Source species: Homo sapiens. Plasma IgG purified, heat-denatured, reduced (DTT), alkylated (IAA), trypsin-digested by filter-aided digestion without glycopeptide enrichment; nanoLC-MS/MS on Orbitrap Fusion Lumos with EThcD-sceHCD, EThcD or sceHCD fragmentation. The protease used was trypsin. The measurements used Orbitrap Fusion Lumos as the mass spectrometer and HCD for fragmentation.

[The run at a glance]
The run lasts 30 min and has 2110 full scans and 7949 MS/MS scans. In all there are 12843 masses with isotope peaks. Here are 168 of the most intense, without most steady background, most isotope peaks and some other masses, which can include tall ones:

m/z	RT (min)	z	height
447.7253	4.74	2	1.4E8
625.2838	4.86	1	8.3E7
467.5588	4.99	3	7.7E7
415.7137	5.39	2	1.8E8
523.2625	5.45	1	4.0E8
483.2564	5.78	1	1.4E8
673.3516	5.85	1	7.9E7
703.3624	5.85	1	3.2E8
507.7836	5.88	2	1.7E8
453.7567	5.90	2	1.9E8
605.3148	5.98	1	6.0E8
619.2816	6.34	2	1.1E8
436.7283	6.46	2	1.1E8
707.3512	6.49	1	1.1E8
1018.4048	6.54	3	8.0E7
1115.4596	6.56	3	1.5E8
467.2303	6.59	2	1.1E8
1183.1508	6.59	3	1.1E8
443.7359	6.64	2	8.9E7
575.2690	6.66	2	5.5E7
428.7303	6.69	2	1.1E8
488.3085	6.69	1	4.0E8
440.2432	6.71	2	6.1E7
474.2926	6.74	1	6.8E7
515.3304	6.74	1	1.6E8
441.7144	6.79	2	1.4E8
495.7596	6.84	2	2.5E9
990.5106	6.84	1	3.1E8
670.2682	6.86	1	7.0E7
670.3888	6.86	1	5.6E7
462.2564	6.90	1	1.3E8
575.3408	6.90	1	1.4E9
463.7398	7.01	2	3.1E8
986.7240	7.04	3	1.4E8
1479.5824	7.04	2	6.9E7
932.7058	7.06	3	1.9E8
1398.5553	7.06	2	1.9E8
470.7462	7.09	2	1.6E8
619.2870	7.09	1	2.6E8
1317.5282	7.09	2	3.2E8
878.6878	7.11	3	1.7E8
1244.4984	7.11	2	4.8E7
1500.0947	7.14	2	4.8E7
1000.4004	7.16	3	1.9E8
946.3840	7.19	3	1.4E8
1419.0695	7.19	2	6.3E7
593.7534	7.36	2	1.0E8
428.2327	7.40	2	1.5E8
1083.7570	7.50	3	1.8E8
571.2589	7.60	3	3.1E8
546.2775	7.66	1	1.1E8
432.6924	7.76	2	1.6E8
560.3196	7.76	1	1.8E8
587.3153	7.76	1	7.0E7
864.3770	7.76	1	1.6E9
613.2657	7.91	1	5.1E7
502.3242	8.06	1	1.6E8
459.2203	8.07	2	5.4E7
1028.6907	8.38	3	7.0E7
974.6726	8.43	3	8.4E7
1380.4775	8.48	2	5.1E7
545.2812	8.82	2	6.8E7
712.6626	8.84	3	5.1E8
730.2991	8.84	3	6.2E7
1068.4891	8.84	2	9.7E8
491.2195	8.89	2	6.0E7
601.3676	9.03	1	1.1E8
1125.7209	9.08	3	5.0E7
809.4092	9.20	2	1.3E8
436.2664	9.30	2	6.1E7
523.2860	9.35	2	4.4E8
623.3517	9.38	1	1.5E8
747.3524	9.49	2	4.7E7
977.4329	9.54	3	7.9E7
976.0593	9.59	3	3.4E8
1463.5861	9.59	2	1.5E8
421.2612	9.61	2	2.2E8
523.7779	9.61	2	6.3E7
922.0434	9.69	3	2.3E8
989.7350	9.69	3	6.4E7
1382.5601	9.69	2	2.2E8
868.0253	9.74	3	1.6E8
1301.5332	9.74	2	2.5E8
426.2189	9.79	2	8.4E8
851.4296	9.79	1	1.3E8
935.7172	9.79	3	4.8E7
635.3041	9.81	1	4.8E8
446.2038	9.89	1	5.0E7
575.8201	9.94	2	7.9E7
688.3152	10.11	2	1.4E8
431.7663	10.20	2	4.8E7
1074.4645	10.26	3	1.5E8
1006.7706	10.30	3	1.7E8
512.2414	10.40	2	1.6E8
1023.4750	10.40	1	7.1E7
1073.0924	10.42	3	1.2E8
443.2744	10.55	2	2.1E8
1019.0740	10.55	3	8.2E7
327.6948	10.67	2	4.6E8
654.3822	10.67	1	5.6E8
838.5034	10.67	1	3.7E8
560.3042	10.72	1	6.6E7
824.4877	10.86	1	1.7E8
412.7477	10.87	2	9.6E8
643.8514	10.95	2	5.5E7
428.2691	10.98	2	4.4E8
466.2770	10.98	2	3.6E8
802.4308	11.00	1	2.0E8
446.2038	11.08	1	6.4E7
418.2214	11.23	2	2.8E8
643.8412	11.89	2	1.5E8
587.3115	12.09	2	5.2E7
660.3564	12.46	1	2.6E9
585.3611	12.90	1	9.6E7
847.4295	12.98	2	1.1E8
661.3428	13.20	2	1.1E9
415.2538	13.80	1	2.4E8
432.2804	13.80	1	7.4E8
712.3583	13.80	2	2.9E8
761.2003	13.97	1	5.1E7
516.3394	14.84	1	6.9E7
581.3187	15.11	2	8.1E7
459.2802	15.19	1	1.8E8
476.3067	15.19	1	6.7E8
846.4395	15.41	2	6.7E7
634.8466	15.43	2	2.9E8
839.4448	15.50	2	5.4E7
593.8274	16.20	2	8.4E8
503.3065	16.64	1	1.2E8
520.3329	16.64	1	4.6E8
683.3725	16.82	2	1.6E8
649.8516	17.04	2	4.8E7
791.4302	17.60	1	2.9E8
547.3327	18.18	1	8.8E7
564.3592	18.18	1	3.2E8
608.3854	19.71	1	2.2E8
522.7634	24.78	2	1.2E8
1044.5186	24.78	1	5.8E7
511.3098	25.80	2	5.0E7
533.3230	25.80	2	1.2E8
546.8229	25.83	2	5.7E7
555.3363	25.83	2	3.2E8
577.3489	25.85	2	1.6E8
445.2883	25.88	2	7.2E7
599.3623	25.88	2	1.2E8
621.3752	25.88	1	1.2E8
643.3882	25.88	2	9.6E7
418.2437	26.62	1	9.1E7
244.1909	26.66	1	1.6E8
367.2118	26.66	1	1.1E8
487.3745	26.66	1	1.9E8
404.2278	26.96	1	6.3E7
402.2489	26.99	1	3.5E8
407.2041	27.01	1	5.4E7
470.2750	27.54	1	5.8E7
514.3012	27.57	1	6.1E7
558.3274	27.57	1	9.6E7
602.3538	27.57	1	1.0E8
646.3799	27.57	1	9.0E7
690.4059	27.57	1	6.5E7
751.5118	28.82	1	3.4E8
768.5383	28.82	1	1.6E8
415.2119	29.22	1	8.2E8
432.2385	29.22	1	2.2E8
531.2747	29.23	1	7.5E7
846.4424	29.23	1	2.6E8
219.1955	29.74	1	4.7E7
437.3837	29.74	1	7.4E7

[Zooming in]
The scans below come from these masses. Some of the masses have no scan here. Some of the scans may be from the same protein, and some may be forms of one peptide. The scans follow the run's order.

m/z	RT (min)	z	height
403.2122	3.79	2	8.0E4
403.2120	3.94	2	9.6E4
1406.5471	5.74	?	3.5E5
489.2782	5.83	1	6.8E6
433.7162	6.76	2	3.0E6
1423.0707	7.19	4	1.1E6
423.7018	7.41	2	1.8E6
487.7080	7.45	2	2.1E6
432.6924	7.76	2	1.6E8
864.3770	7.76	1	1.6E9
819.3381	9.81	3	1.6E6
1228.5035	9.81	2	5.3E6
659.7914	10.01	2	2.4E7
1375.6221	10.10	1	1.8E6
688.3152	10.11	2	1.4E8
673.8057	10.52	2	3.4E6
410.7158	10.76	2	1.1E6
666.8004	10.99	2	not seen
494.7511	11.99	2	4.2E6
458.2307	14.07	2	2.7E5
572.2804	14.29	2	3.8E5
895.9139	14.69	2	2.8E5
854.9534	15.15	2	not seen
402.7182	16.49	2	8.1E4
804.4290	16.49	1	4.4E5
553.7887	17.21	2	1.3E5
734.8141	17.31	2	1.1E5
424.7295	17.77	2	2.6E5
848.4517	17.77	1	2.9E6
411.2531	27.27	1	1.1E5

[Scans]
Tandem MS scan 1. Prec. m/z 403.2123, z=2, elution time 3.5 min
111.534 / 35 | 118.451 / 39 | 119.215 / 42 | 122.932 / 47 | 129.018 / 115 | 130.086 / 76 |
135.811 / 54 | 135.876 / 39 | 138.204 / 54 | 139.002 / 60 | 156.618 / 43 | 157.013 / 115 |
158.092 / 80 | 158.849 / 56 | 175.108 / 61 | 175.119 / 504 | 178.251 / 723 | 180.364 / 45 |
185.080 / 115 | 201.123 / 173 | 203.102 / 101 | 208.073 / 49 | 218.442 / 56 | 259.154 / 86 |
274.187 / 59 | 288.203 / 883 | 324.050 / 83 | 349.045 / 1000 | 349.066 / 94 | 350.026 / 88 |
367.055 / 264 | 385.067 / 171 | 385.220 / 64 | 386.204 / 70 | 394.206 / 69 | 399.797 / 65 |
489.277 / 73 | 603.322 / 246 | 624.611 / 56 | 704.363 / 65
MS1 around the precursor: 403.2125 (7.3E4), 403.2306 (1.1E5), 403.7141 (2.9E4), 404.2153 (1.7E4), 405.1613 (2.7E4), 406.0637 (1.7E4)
Candidates:
  TTNSQVR | 98%
Fragment annotation: y1 175.119, y2 274.187, y4 489.277, y5 603.322, y6 704.363, b2 203.102, y1-NH3 158.092, y3-NH3 385.220, a2 175.108, parent-H2O^2+ 394.206

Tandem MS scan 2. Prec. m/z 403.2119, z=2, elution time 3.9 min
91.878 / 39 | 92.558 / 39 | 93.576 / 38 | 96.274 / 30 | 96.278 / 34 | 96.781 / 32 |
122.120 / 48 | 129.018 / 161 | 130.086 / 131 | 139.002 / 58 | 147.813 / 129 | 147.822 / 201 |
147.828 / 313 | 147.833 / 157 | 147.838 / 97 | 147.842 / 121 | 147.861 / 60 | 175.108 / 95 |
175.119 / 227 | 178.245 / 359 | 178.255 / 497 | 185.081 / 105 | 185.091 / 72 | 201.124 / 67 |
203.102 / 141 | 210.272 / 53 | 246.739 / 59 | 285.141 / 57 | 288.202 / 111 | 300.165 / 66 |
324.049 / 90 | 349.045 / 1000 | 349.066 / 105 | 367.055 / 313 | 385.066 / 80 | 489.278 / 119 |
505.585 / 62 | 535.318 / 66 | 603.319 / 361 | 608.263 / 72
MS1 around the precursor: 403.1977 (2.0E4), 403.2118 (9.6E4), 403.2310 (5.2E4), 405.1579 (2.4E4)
The same precursor as scan 1 and at about the same time. Recurring here: scan 1's b2, y1, y4 and y5.
Candidates:
  TTNSQVR | 90%
Fragment annotation: y1 175.119, y4 489.278, y5 603.319, b2 203.102, b2-H2O 185.091, a2 175.108

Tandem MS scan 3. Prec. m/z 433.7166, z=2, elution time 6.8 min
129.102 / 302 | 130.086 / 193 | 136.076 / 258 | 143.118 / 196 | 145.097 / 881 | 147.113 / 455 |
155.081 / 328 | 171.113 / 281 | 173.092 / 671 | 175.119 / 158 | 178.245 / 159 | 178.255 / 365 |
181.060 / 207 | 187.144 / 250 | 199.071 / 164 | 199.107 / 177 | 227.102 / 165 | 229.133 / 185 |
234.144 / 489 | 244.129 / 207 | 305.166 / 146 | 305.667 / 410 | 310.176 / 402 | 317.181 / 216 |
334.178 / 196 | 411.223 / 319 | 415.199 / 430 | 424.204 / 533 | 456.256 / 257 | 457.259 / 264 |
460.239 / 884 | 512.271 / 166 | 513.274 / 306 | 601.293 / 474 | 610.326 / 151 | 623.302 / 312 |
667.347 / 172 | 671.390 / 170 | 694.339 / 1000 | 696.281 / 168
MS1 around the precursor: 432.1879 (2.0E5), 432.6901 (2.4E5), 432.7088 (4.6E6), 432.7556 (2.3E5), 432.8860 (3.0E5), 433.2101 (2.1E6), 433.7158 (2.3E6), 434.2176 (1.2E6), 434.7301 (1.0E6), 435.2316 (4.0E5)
Candidates:
  TAAYPESK | 98%
Fragment annotation: y1 147.113, y2 234.144, y4 460.239, y5 623.302, y6 694.339, b2 173.092, b3 244.129, y1-H2O 129.102, y1-NH3 130.086, b2-H2O 155.081, a2 145.097, internal PE-CO 199.107, internal PE 227.102, imm Y 136.076

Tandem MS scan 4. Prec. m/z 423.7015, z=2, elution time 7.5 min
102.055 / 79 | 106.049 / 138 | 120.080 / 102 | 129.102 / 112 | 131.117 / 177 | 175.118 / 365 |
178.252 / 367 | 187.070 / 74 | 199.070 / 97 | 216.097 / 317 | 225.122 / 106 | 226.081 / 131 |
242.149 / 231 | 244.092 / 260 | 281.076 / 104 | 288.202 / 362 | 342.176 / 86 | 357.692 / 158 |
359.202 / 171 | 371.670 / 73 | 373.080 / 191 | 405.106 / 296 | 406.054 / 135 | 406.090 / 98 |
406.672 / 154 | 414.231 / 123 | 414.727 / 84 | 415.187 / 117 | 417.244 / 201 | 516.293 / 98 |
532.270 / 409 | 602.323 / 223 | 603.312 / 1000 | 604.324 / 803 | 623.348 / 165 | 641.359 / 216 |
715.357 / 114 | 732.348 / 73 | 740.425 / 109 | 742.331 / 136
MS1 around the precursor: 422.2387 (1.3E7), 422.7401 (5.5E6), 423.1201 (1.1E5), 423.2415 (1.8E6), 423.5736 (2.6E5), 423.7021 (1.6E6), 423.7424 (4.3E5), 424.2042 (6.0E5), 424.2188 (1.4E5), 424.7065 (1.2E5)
Candidates:
  NEADELR | 99%
Fragment annotation: y1 175.118, y2 288.202, y3 417.244, y4 532.270, y5 603.312, y6 732.348, b2 244.092, b2-H2O 226.081, a2 216.097, parent-NH3^2+ 415.187, imm E 102.055

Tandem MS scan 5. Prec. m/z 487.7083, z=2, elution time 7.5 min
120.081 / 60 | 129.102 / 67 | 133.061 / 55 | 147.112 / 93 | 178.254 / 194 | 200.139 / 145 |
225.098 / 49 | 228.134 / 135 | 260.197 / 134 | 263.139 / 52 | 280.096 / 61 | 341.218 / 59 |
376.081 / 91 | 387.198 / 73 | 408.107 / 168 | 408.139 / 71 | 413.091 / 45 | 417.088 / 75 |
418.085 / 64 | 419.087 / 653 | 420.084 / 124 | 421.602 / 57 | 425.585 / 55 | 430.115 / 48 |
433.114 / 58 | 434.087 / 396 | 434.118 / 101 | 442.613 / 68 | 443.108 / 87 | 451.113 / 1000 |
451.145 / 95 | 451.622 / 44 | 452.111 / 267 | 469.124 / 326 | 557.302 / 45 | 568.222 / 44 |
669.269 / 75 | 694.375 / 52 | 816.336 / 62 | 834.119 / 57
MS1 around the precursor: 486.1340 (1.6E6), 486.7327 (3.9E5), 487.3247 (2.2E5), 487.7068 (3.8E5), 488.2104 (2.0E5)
Candidates:
  ASFTC(+57.02)TC(+57.02)K | 85%
Fragment annotation: y1 147.112, y4 568.222, y5 669.269, y6 816.336, y1-H2O 129.102, imm F 120.081

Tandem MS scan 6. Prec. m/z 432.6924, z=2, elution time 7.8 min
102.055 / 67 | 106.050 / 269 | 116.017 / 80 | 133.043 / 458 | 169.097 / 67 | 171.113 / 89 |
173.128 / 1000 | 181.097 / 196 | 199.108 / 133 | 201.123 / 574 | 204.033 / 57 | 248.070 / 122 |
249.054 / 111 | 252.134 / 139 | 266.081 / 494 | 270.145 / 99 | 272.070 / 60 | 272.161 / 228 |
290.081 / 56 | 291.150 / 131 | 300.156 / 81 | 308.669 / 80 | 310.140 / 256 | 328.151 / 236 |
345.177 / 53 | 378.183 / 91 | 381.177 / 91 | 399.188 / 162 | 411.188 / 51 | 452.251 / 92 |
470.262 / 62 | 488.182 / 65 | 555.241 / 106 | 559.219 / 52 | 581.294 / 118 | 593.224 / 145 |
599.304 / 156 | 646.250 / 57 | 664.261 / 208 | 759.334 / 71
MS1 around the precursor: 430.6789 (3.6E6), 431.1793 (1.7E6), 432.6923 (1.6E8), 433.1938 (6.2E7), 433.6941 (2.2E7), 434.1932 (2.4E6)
Candidates:
  TVAPTEC(+57.02)S | 95%
Fragment annotation: y1 106.050, y2 266.081, y5 593.224, y6 664.261, b2 201.123, b3 272.161, b5 470.262, b6 599.304, b7 759.334, y2-H2O 248.070, y6-H2O 646.250, b5-H2O 452.251, b6-H2O 581.294, a2 173.128, internal AP 169.097, internal VA 171.113, internal PT-H2O 181.097, internal PT 199.108, internal APT-H2O 252.134, internal APT 270.145, internal EC(+57.02)-H2O 272.070, internal EC(+57.02) 290.081, internal PTE-H2O 310.140, internal PTE 328.151, internal APTE 399.188, internal PTEC(+57.02) 488.182, imm E 102.055, imm C(cam) 133.043

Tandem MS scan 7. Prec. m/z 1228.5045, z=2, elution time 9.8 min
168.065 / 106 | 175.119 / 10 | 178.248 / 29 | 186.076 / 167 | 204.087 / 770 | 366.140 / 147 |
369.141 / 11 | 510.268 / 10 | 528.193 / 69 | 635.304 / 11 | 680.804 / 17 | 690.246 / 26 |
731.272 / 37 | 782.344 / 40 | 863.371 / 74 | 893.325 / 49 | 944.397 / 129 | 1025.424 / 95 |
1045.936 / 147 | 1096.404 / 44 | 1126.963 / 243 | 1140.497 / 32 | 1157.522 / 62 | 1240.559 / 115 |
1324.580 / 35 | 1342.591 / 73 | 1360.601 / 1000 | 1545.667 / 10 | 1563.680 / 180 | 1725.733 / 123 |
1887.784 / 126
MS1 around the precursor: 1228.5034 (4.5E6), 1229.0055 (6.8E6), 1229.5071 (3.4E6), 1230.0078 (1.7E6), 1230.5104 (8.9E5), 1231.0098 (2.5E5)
Candidates:
  EEQFN(+1298.48)STFR | 90%
Fragment annotation: y1 175.119, y4 510.268, b3-H2O 369.141, HexNAc-2H2O 168.065, HexNAc-H2O 186.076, HexNAc 204.087, HexHexNAc 366.140, Hex2HexNAc 528.193, Y1^2+ 680.804, Y2^2+ 782.344, Y3^2+ 863.371, Y4^2+ 944.397, Y5^2+ 1025.424, Y0 1157.522, Y1 1360.601, Y2 1563.680, Y3 1725.733, Y4 1887.784

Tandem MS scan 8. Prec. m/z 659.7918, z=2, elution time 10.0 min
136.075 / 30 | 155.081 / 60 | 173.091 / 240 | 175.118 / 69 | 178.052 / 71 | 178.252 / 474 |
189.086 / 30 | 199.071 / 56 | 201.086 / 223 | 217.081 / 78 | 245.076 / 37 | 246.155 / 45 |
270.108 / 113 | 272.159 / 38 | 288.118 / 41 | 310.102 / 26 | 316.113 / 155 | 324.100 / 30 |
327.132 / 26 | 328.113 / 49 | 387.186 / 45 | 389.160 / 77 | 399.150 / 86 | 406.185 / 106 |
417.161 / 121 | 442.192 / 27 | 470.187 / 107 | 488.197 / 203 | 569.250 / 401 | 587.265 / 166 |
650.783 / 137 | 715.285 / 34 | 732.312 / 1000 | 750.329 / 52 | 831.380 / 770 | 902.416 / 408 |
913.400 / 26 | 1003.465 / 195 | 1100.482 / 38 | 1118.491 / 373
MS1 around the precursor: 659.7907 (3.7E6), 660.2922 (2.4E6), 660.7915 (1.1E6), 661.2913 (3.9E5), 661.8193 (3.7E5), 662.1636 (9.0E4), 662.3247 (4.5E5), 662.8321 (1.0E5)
Candidates:
  AEDTAVYYC(+57.02)AR | 99%
Fragment annotation: y1 175.118, y2 246.155, y3 406.185, y4 569.250, y5 732.312, y6 831.380, y7 902.416, y8 1003.465, y9 1118.491, b2 201.086, b3 316.113, b4 417.161, b5 488.197, b6 587.265, b7 750.329, b8 913.400, y3-NH3 389.160, y5-NH3 715.285, y9-H2O 1100.482, b4-H2O 399.150, b5-H2O 470.187, a2 173.091, a3 288.118, parent-H2O^2+ 650.783, internal DT-CO 189.086, internal DT-H2O 199.071, internal DT 217.081, internal ED 245.076, internal TAV 272.159, internal YC(+57.02) 324.100, internal YY 327.132, internal DTAV 387.186, imm Y 136.075

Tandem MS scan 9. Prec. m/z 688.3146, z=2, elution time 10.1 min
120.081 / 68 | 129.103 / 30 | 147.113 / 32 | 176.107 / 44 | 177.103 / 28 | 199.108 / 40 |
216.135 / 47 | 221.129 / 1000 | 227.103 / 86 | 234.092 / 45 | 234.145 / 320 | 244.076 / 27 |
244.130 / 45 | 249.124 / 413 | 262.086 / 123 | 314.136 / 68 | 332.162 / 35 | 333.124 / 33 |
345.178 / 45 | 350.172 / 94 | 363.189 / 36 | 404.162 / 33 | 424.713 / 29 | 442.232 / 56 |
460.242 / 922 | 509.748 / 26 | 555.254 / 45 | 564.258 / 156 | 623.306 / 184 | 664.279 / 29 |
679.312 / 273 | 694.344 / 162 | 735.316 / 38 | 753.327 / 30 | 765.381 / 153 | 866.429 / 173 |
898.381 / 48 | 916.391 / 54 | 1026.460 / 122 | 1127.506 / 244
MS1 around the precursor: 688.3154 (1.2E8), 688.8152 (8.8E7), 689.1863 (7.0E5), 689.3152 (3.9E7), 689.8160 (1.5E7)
Compared with scan 3, the neutral mass is about 509.20 Da heavier. Shared peaks include that scan's y1, y2, y4, y5 and y6. Moved by the same mass: scan 3's b3 to 753.327 (b7 here).
Candidates:
  TFTC(+57.02)TAAYPESK | 99%
Fragment annotation: y1 147.113, y2 234.145, y3 363.189, y4 460.242, y5 623.306, y6 694.344, y7 765.381, y8 866.429, y9 1026.460, y10 1127.506, y10^2+ 564.258, b2 249.124, b3 350.172, b7 753.327, b8 916.391, y1-H2O 129.103, y2-H2O 216.135, y3-H2O 345.178, y4-H2O 442.232, y8-H2O^2+ 424.713, y10-H2O^2+ 555.254, b3-H2O 332.162, b6-H2O 664.279, b7-H2O 735.316, b8-H2O 898.381, a2 221.129, parent-H2O^2+ 679.312, internal PE-CO 199.108, internal PE 227.103, internal TC(+57.02)-CO 234.092, internal TC(+57.02)-H2O 244.076, internal TAA 244.130, internal TC(+57.02) 262.086, internal PES 314.136, internal C(+57.02)TA 333.124, internal C(+57.02)TAA 404.162, imm F 120.081

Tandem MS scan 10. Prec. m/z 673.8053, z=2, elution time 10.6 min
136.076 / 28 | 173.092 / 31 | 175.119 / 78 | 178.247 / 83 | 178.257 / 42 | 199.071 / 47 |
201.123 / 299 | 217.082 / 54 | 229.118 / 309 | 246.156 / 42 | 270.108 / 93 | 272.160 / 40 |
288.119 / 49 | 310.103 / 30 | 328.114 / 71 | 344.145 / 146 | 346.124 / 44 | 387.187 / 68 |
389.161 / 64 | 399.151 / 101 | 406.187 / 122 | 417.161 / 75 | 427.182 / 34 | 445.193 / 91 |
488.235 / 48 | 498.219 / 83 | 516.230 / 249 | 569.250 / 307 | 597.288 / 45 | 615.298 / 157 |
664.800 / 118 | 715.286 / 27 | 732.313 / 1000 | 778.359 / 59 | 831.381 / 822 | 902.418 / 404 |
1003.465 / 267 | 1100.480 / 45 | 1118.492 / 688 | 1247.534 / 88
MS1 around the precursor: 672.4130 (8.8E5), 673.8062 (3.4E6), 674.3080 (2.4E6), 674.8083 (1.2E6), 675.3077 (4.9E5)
Candidates: none found

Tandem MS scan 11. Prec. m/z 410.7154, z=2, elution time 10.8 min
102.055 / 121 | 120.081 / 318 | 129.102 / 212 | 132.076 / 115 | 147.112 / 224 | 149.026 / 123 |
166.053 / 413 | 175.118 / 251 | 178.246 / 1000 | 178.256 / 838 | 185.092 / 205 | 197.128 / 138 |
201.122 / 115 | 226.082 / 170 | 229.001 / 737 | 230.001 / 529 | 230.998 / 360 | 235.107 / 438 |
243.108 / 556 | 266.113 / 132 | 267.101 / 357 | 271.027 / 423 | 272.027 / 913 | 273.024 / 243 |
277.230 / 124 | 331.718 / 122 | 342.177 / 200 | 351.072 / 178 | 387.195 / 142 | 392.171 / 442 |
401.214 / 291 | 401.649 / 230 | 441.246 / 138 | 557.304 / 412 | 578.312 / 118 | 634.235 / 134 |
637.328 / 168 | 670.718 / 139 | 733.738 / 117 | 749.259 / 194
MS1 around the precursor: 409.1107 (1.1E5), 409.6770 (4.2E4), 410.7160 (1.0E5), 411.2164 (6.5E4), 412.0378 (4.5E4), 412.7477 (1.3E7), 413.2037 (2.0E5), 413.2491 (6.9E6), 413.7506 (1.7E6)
Candidates:
  NQVVLTM(+15.99) | 99%
Fragment annotation: y1 166.053, y2 267.101, b2 243.108, b3 342.177, b4 441.246, y1-CH4SO 102.055, b2-NH3 226.082

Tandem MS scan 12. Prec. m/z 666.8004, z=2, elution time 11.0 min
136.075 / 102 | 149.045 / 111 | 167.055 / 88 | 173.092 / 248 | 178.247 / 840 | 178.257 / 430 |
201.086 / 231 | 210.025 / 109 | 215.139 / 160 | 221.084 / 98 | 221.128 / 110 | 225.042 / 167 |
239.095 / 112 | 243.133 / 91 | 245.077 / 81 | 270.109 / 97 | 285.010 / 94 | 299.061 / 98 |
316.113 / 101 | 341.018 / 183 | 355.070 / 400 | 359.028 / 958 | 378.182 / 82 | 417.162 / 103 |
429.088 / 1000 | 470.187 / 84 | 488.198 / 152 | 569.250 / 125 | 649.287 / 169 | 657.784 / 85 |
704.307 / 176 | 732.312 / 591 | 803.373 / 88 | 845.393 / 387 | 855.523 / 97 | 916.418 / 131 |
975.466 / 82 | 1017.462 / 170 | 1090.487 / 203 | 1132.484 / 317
Candidates:
  AEDTAIYYC(+57.02)AR | 99%
Fragment annotation: y4 569.250, y5 732.312, y6 845.393, b2 201.086, b3 316.113, b4 417.162, b5 488.198, b5-H2O 470.187, a2 173.092, parent-H2O^2+ 657.784, imm Y 136.075

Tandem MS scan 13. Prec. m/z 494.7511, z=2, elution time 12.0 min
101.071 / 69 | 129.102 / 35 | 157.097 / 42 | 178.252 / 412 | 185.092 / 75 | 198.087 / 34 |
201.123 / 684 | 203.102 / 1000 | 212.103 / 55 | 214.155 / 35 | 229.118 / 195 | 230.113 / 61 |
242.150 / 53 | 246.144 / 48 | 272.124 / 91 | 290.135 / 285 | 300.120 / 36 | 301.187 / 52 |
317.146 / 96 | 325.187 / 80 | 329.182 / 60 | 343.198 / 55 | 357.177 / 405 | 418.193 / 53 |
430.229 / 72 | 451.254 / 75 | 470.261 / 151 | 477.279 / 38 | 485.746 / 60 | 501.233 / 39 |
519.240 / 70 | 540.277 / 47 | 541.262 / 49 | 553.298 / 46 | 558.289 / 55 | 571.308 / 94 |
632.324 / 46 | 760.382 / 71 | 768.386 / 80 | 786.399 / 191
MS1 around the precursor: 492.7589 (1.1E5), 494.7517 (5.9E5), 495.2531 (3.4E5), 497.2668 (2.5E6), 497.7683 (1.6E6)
Candidates:
  EVQLVETGGG | 40%
Fragment annotation: y6 519.240, y7 632.324, y8 760.382, b2 229.118, b3 357.177, b4 470.261, y6-H2O 501.233, a2 201.123, a3 329.182, parent-H2O^2+ 485.746, imm Q 101.071

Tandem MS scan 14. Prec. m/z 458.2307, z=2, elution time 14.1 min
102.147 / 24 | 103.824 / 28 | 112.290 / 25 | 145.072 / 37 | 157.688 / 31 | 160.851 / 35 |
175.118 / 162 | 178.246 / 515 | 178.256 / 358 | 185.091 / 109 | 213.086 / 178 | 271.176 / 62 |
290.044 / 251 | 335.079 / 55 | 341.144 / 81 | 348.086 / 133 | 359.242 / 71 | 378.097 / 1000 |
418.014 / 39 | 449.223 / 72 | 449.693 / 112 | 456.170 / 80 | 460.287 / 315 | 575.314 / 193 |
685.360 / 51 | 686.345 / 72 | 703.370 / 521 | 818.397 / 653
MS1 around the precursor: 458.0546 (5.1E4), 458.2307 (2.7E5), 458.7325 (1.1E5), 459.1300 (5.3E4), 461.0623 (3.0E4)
Candidates:
  PDQDTAIR | 99%
Fragment annotation: y1 175.118, y3 359.242, y4 460.287, y5 575.314, y6 703.370, y7 818.397, b2 213.086, b3 341.144, b4 456.170, y2-NH3 271.176, y6-H2O 685.360, y6-NH3 686.345, a2 185.091, parent-H2O^2+ 449.223

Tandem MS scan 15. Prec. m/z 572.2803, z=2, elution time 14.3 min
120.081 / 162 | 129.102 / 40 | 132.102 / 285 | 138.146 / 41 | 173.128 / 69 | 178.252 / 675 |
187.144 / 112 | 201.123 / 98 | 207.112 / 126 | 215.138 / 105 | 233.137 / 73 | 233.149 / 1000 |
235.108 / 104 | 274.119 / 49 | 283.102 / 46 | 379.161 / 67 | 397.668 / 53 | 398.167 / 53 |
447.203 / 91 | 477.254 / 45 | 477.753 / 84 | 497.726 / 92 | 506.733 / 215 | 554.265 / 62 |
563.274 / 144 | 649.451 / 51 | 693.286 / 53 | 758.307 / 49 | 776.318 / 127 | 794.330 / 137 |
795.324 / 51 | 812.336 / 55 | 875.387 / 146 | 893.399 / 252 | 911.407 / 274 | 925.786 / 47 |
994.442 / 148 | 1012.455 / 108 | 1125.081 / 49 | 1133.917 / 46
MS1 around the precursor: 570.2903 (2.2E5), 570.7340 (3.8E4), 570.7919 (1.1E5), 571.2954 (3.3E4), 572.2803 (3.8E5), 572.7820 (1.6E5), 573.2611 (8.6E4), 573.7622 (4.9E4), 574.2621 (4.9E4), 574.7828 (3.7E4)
Candidates:
  FSGSSSGTTVTL | 90%
Fragment annotation: y1 132.102, y2 233.149, b2 235.108, b4 379.161, b9 812.336, b10 911.407, b11 1012.455, y2-H2O 215.138, b3-H2O 274.119, b8-H2O 693.286, b9-H2O 794.330, b10-H2O 893.399, b11-H2O 994.442, a2 207.112, parent-H2O^2+ 563.274, internal TV-CO 173.128, internal TV 201.123, imm F 120.081

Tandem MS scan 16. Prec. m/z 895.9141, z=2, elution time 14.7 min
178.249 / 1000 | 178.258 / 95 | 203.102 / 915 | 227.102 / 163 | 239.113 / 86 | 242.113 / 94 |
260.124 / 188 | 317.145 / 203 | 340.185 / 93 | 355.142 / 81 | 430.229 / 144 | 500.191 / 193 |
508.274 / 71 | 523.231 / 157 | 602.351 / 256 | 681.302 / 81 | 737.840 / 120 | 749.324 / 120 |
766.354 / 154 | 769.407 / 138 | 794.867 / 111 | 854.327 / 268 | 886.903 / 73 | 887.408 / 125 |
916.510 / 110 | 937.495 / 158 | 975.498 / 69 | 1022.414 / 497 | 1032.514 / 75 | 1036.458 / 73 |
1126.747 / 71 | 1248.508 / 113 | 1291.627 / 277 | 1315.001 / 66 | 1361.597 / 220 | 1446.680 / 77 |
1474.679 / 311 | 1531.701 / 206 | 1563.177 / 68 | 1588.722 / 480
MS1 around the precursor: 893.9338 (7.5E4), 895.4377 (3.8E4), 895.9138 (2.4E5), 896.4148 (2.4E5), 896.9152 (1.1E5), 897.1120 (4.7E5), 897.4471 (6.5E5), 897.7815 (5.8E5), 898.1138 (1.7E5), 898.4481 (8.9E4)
Candidates:
  THTC(+57.02)PPC(+57.02)PAPELLGGPS | 99%
Fragment annotation: y2 203.102, y3 260.124, y4 317.145, y5 430.229, y8 769.407, y10 937.495, y13 1291.627, b2 239.113, b4 500.191, b7 854.327, b9 1022.414, b11 1248.508, b12 1361.597, b12^2+ 681.302, b13 1474.679, b13^2+ 737.840, b14 1531.701, b14^2+ 766.354, b15 1588.722, b15^2+ 794.867, y3-H2O 242.113, a13 1446.680, parent-H2O^2+ 886.903, internal PE 227.102, internal PEL 340.185, internal C(+57.02)PP 355.142, internal PAPEL 508.274, internal PPC(+57.02)PA 523.231, parent-H2O^2+ M+1 887.408

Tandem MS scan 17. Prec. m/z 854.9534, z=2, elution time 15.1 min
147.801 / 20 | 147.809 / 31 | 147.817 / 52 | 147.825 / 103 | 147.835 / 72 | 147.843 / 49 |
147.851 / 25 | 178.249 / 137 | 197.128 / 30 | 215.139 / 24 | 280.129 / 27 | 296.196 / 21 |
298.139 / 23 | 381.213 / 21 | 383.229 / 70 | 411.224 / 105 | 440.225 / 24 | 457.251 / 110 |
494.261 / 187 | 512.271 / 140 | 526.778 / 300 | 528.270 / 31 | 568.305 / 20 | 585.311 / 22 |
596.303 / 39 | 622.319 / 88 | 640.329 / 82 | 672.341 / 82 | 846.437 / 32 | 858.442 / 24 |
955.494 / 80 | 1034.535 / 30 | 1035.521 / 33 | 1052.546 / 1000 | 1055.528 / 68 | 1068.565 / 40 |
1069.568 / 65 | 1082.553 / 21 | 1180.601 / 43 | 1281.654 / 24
Candidates:
  QSVLTQPPSVSGAPGQR | 99%
Fragment annotation: y4 457.251, y6 585.311, y7 672.341, y9 858.442, y10 955.494, y11 1052.546, y11^2+ 526.778, y12 1180.601, y13 1281.654, y4-NH3 440.225, y11-H2O 1034.535, y11-NH3 1035.521, b3-NH3 298.139, b4-NH3 411.224, b5-NH3 512.271, b6-NH3 640.329, parent-NH3^2+ 846.437, internal LT-H2O 197.128, internal LT 215.139, internal PPSV 381.213

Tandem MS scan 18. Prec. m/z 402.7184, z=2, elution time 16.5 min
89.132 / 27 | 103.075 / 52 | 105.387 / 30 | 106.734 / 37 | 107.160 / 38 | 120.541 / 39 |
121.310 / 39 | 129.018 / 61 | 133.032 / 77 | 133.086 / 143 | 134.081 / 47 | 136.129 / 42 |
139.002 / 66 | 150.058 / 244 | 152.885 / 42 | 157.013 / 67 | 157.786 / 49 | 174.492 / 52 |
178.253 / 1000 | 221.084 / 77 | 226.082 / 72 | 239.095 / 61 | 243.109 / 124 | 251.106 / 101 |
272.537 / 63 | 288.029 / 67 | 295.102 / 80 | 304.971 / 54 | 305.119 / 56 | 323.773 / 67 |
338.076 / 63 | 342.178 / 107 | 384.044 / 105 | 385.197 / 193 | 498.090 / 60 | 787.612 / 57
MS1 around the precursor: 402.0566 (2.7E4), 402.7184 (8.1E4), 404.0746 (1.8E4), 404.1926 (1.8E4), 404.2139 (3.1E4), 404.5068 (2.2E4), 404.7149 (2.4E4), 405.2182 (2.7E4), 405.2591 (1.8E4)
Against scan 11, this peptide measures about 15.99 Da lighter. Shared peaks include that scan's b2 and b3. Shifted by that mass: that scan's y1 to 150.058, y2 to 251.106.
Candidates:
  NQVVLTM | 95%
Fragment annotation: y1 150.058, y2 251.106, b2 243.109, b3 342.178, b2-NH3 226.082

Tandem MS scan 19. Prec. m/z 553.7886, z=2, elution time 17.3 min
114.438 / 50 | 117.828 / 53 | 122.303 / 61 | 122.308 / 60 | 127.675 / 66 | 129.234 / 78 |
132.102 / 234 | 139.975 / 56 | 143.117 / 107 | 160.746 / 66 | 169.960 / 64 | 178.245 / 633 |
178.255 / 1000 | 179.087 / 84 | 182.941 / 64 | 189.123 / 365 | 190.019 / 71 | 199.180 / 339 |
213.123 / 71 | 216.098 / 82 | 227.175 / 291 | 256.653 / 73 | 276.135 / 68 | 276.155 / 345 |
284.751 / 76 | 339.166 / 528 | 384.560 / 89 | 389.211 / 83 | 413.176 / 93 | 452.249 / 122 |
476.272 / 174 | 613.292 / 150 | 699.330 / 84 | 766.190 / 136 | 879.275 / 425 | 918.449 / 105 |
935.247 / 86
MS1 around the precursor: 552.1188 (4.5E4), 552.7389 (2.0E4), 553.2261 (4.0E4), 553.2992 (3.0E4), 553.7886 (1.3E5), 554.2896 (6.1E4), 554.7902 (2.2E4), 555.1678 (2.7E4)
Candidates:
  SGNTASLTVSGL | 85%
Fragment annotation: y1 132.102, y2 189.123, y3 276.155, y5 476.272, b10 918.449, b5-H2O 413.176, b7-H2O 613.292

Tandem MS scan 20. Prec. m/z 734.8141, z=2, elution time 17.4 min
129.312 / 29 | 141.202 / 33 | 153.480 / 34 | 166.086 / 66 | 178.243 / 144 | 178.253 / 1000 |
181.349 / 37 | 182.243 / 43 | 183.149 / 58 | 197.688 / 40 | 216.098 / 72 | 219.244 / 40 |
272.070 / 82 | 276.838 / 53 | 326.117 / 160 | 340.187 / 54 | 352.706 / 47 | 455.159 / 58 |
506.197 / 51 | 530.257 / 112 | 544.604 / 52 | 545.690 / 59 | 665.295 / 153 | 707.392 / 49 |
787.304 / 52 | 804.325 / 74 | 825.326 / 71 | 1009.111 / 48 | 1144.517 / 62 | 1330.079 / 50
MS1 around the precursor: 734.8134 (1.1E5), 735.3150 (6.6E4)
Candidates:
  TNTNVNC(+57.02)PIEC(+57.02)F | 99%
Fragment annotation: y1 166.086, y2 326.117, y3 455.159, y5 665.295, y6 825.326, b2 216.098, b5 530.257, b7 804.325, b7-NH3 787.304, internal PIE 340.187

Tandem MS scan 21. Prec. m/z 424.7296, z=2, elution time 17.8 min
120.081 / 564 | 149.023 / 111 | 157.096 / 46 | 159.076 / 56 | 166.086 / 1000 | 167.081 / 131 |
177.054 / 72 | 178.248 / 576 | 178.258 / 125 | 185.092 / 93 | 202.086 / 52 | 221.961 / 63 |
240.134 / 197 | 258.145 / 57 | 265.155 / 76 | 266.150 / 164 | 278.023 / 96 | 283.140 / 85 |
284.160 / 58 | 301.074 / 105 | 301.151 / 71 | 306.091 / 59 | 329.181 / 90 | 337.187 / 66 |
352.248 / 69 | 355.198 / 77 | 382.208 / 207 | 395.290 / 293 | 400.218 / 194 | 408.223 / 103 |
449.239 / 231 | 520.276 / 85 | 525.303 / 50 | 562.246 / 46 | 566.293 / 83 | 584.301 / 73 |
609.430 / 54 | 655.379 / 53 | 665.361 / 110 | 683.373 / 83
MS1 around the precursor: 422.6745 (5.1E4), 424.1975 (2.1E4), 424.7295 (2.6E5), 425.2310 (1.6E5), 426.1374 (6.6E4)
Candidates:
  GTVAAPSVF | 99%
Fragment annotation: y1 166.086, y2 265.155, y4 449.239, y5 520.276, b2 159.076, b3 258.145, b4 329.181, b5 400.218, b7 584.301, b8 683.373, b3-H2O 240.134, b5-H2O 382.208, b7-H2O 566.293, b8-H2O 665.361, a8 655.379, internal PS-CO 157.096, internal PS-H2O 167.081, internal PS 185.092, internal PSV-H2O 266.150, internal PSV 284.160, internal APSV 355.198, imm F 120.081

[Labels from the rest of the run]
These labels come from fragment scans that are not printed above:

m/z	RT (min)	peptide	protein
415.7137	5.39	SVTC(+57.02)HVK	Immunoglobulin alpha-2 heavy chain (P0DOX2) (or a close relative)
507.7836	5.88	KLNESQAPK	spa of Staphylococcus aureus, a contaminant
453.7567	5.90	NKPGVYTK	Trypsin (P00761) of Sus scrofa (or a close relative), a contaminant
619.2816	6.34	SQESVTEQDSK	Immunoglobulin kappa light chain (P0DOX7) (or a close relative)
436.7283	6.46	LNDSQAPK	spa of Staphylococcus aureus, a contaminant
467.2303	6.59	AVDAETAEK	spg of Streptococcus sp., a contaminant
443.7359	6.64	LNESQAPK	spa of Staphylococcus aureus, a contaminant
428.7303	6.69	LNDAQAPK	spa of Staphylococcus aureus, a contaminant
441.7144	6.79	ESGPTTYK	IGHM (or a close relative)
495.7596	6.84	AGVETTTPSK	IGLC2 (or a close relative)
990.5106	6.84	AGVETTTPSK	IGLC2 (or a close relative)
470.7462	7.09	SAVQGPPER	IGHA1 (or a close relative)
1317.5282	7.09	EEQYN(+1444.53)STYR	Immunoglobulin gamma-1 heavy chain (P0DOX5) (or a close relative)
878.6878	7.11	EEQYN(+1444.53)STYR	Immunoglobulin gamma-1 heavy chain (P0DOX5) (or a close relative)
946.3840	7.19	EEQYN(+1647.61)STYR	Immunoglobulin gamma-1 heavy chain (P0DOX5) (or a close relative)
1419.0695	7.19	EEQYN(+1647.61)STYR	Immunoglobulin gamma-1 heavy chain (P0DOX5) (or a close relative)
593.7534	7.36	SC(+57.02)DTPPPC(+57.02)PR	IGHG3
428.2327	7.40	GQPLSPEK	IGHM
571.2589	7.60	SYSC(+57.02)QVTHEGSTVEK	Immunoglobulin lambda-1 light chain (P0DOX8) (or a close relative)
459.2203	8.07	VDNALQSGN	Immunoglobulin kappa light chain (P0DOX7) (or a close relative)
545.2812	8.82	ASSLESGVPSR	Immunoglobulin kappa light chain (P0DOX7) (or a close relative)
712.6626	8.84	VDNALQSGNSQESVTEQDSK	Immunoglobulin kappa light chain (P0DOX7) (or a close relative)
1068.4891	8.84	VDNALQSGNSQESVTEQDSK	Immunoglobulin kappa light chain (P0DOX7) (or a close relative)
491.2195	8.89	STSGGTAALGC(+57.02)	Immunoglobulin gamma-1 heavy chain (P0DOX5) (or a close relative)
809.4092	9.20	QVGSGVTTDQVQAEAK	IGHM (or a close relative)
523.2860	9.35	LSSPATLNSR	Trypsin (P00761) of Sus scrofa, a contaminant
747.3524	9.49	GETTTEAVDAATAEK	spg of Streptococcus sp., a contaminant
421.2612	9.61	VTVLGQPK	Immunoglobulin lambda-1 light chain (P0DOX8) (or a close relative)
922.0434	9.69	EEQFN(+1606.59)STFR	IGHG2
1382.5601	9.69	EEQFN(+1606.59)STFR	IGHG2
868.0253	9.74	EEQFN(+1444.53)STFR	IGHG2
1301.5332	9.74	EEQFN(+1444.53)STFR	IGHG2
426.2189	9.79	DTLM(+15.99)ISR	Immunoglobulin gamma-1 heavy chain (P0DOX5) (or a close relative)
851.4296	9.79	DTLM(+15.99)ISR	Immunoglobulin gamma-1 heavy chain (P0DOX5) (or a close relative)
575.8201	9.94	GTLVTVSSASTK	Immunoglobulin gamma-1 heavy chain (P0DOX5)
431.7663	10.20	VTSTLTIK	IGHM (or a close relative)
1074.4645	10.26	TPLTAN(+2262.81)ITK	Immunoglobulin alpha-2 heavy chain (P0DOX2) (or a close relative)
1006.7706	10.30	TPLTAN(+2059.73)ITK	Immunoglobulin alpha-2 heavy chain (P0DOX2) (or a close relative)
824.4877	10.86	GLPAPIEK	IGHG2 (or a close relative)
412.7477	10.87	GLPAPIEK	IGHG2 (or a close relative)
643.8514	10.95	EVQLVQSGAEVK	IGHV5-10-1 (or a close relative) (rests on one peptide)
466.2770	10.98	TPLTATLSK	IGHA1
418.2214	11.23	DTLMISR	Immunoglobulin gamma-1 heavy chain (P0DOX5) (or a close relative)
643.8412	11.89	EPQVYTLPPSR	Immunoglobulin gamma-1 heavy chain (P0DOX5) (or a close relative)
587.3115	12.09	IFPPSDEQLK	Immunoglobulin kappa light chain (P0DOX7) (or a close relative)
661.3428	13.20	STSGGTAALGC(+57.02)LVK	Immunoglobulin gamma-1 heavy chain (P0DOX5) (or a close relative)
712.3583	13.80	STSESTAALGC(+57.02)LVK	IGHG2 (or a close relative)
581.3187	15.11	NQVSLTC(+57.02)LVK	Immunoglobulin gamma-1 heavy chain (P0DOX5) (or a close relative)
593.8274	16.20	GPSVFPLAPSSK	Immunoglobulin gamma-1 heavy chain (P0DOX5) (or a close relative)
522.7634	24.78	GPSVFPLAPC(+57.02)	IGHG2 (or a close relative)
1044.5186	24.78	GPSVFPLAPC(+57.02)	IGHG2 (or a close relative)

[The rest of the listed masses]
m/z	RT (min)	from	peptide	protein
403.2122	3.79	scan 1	TTNSQVR	PLG
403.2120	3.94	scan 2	TTNSQVR	PLG
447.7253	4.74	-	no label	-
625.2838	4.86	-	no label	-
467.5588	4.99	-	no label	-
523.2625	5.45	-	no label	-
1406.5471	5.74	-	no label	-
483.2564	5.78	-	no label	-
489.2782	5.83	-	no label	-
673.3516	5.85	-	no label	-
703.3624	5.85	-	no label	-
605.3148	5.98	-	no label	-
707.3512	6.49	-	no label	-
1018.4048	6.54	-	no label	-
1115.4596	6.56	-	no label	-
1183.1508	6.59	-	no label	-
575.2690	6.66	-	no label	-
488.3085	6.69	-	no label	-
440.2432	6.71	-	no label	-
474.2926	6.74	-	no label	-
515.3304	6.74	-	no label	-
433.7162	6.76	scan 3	TAAYPESK	IGHA1
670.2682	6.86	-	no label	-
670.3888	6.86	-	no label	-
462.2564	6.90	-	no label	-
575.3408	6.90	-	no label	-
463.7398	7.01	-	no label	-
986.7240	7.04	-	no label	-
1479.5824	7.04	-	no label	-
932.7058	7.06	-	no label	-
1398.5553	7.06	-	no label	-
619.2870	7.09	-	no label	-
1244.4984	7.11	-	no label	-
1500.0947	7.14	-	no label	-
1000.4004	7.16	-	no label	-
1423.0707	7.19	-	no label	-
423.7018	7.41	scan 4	NEADELR	APOL1
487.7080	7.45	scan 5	ASFTC(+57.02)TC(+57.02)K	PROS1
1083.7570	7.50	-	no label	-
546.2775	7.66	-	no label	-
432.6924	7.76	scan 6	TVAPTEC(+57.02)S	Immunoglobulin lambda-1 light chain (P0DOX8) (or a close relative)
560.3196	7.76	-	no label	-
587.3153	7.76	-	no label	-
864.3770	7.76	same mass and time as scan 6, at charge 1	TVAPTEC(+57.02)S	Immunoglobulin lambda-1 light chain (P0DOX8) (or a close relative)
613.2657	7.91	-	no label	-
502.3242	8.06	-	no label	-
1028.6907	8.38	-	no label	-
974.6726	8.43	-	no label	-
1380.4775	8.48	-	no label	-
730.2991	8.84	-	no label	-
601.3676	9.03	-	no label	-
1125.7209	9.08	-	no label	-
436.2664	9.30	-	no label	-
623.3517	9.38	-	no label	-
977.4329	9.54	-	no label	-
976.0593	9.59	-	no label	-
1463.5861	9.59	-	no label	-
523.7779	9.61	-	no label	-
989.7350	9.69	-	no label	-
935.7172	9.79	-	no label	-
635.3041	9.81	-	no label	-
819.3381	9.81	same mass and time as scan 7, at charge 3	EEQFN(+1298.48)STFR	IGHG2
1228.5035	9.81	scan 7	EEQFN(+1298.48)STFR	IGHG2
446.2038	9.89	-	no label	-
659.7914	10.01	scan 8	AEDTAVYYC(+57.02)AR	Immunoglobulin alpha-2 heavy chain (P0DOX2) (or a close relative)
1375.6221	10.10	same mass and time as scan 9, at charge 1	TFTC(+57.02)TAAYPESK	IGHA1
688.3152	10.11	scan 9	TFTC(+57.02)TAAYPESK	IGHA1
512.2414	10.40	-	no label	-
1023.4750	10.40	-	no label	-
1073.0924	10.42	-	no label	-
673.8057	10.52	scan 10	no label	-
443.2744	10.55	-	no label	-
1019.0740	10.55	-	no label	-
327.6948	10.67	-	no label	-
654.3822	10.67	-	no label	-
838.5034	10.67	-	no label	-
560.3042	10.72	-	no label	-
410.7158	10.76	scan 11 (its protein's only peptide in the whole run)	NQVVLTM(+15.99)	IGHV2-70D (or a close relative) (rests on one peptide)
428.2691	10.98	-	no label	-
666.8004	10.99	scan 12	AEDTAIYYC(+57.02)AR	-
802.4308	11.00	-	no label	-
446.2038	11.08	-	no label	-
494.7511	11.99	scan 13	EVQLVETGGG (only a guess)	Immunoglobulin alpha-2 heavy chain (P0DOX2) (or a close relative), if the peptide is right
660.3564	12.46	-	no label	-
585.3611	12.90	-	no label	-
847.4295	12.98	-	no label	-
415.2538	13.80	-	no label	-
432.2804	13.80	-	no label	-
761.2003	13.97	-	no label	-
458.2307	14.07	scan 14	PDQDTAIR	IGHM (or a close relative)
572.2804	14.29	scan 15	FSGSSSGTTVTL	IGLV3-27 (or a close relative)
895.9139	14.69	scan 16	THTC(+57.02)PPC(+57.02)PAPELLGGPS	Immunoglobulin gamma-1 heavy chain (P0DOX5) (or a close relative)
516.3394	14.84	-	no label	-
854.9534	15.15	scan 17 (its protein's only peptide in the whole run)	QSVLTQPPSVSGAPGQR	IGLV1-40 (or a close relative) (rests on one peptide)
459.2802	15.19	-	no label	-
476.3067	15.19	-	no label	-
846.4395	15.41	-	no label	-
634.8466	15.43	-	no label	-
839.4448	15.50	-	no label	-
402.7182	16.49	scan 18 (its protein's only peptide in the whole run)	NQVVLTM	IGHV2-70D (or a close relative) (rests on one peptide)
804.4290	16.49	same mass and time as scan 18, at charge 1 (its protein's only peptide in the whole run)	NQVVLTM	IGHV2-70D (or a close relative) (rests on one peptide)
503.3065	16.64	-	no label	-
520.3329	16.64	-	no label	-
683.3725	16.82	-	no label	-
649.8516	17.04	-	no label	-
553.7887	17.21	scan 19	SGNTASLTVSGL	Immunoglobulin lambda-1 light chain (P0DOX8) (or a close relative)
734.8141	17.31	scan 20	TNTNVNC(+57.02)PIEC(+57.02)F	FN1
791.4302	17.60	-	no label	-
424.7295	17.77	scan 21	GTVAAPSVF	Immunoglobulin kappa light chain (P0DOX7)
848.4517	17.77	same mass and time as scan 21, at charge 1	GTVAAPSVF	Immunoglobulin kappa light chain (P0DOX7)
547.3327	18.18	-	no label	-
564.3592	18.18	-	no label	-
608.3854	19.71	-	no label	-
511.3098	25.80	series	likely a PEG-type polymer or detergent, in a series 44.026 Da apart in neutral mass	-
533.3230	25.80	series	likely a PEG-type polymer or detergent, in a series 44.026 Da apart in neutral mass	-
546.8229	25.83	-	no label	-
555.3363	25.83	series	likely a PEG-type polymer or detergent, in a series 44.026 Da apart in neutral mass	-
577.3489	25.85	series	likely a PEG-type polymer or detergent, in a series 44.026 Da apart in neutral mass	-
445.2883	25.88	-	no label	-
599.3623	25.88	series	likely a PEG-type polymer or detergent, in a series 44.026 Da apart in neutral mass	-
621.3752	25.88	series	likely a PEG-type polymer or detergent, in a series 44.026 Da apart in neutral mass	-
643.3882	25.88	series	likely a PEG-type polymer or detergent, in a series 44.026 Da apart in neutral mass	-
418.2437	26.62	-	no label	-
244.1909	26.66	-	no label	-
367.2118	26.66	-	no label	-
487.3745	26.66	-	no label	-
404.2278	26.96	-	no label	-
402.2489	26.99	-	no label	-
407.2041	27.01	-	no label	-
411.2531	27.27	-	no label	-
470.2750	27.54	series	likely a PEG-type polymer or detergent, in a series 44.026 Da apart in neutral mass	-
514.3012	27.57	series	likely a PEG-type polymer or detergent, in a series 44.026 Da apart in neutral mass	-
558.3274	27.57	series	likely a PEG-type polymer or detergent, in a series 44.026 Da apart in neutral mass	-
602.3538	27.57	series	likely a PEG-type polymer or detergent, in a series 44.026 Da apart in neutral mass	-
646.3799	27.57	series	likely a PEG-type polymer or detergent, in a series 44.026 Da apart in neutral mass	-
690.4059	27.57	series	likely a PEG-type polymer or detergent, in a series 44.026 Da apart in neutral mass	-
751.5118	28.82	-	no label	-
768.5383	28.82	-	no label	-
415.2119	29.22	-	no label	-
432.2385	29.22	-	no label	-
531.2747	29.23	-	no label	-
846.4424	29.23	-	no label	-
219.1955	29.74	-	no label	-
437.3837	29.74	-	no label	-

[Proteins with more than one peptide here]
- Scans 3 and 9: 2 peptides of Immunoglobulin heavy constant alpha 1 (IGHA1, P01876). These scans cover residues 201-212 of its 398 residues.
- Scans 6 and 19: 2 peptides of Immunoglobulin lambda-1 light chain (P0DOX8). These scans cover residues 69-80 and 209-216 of its 216 residues. Each could also come from a close relative.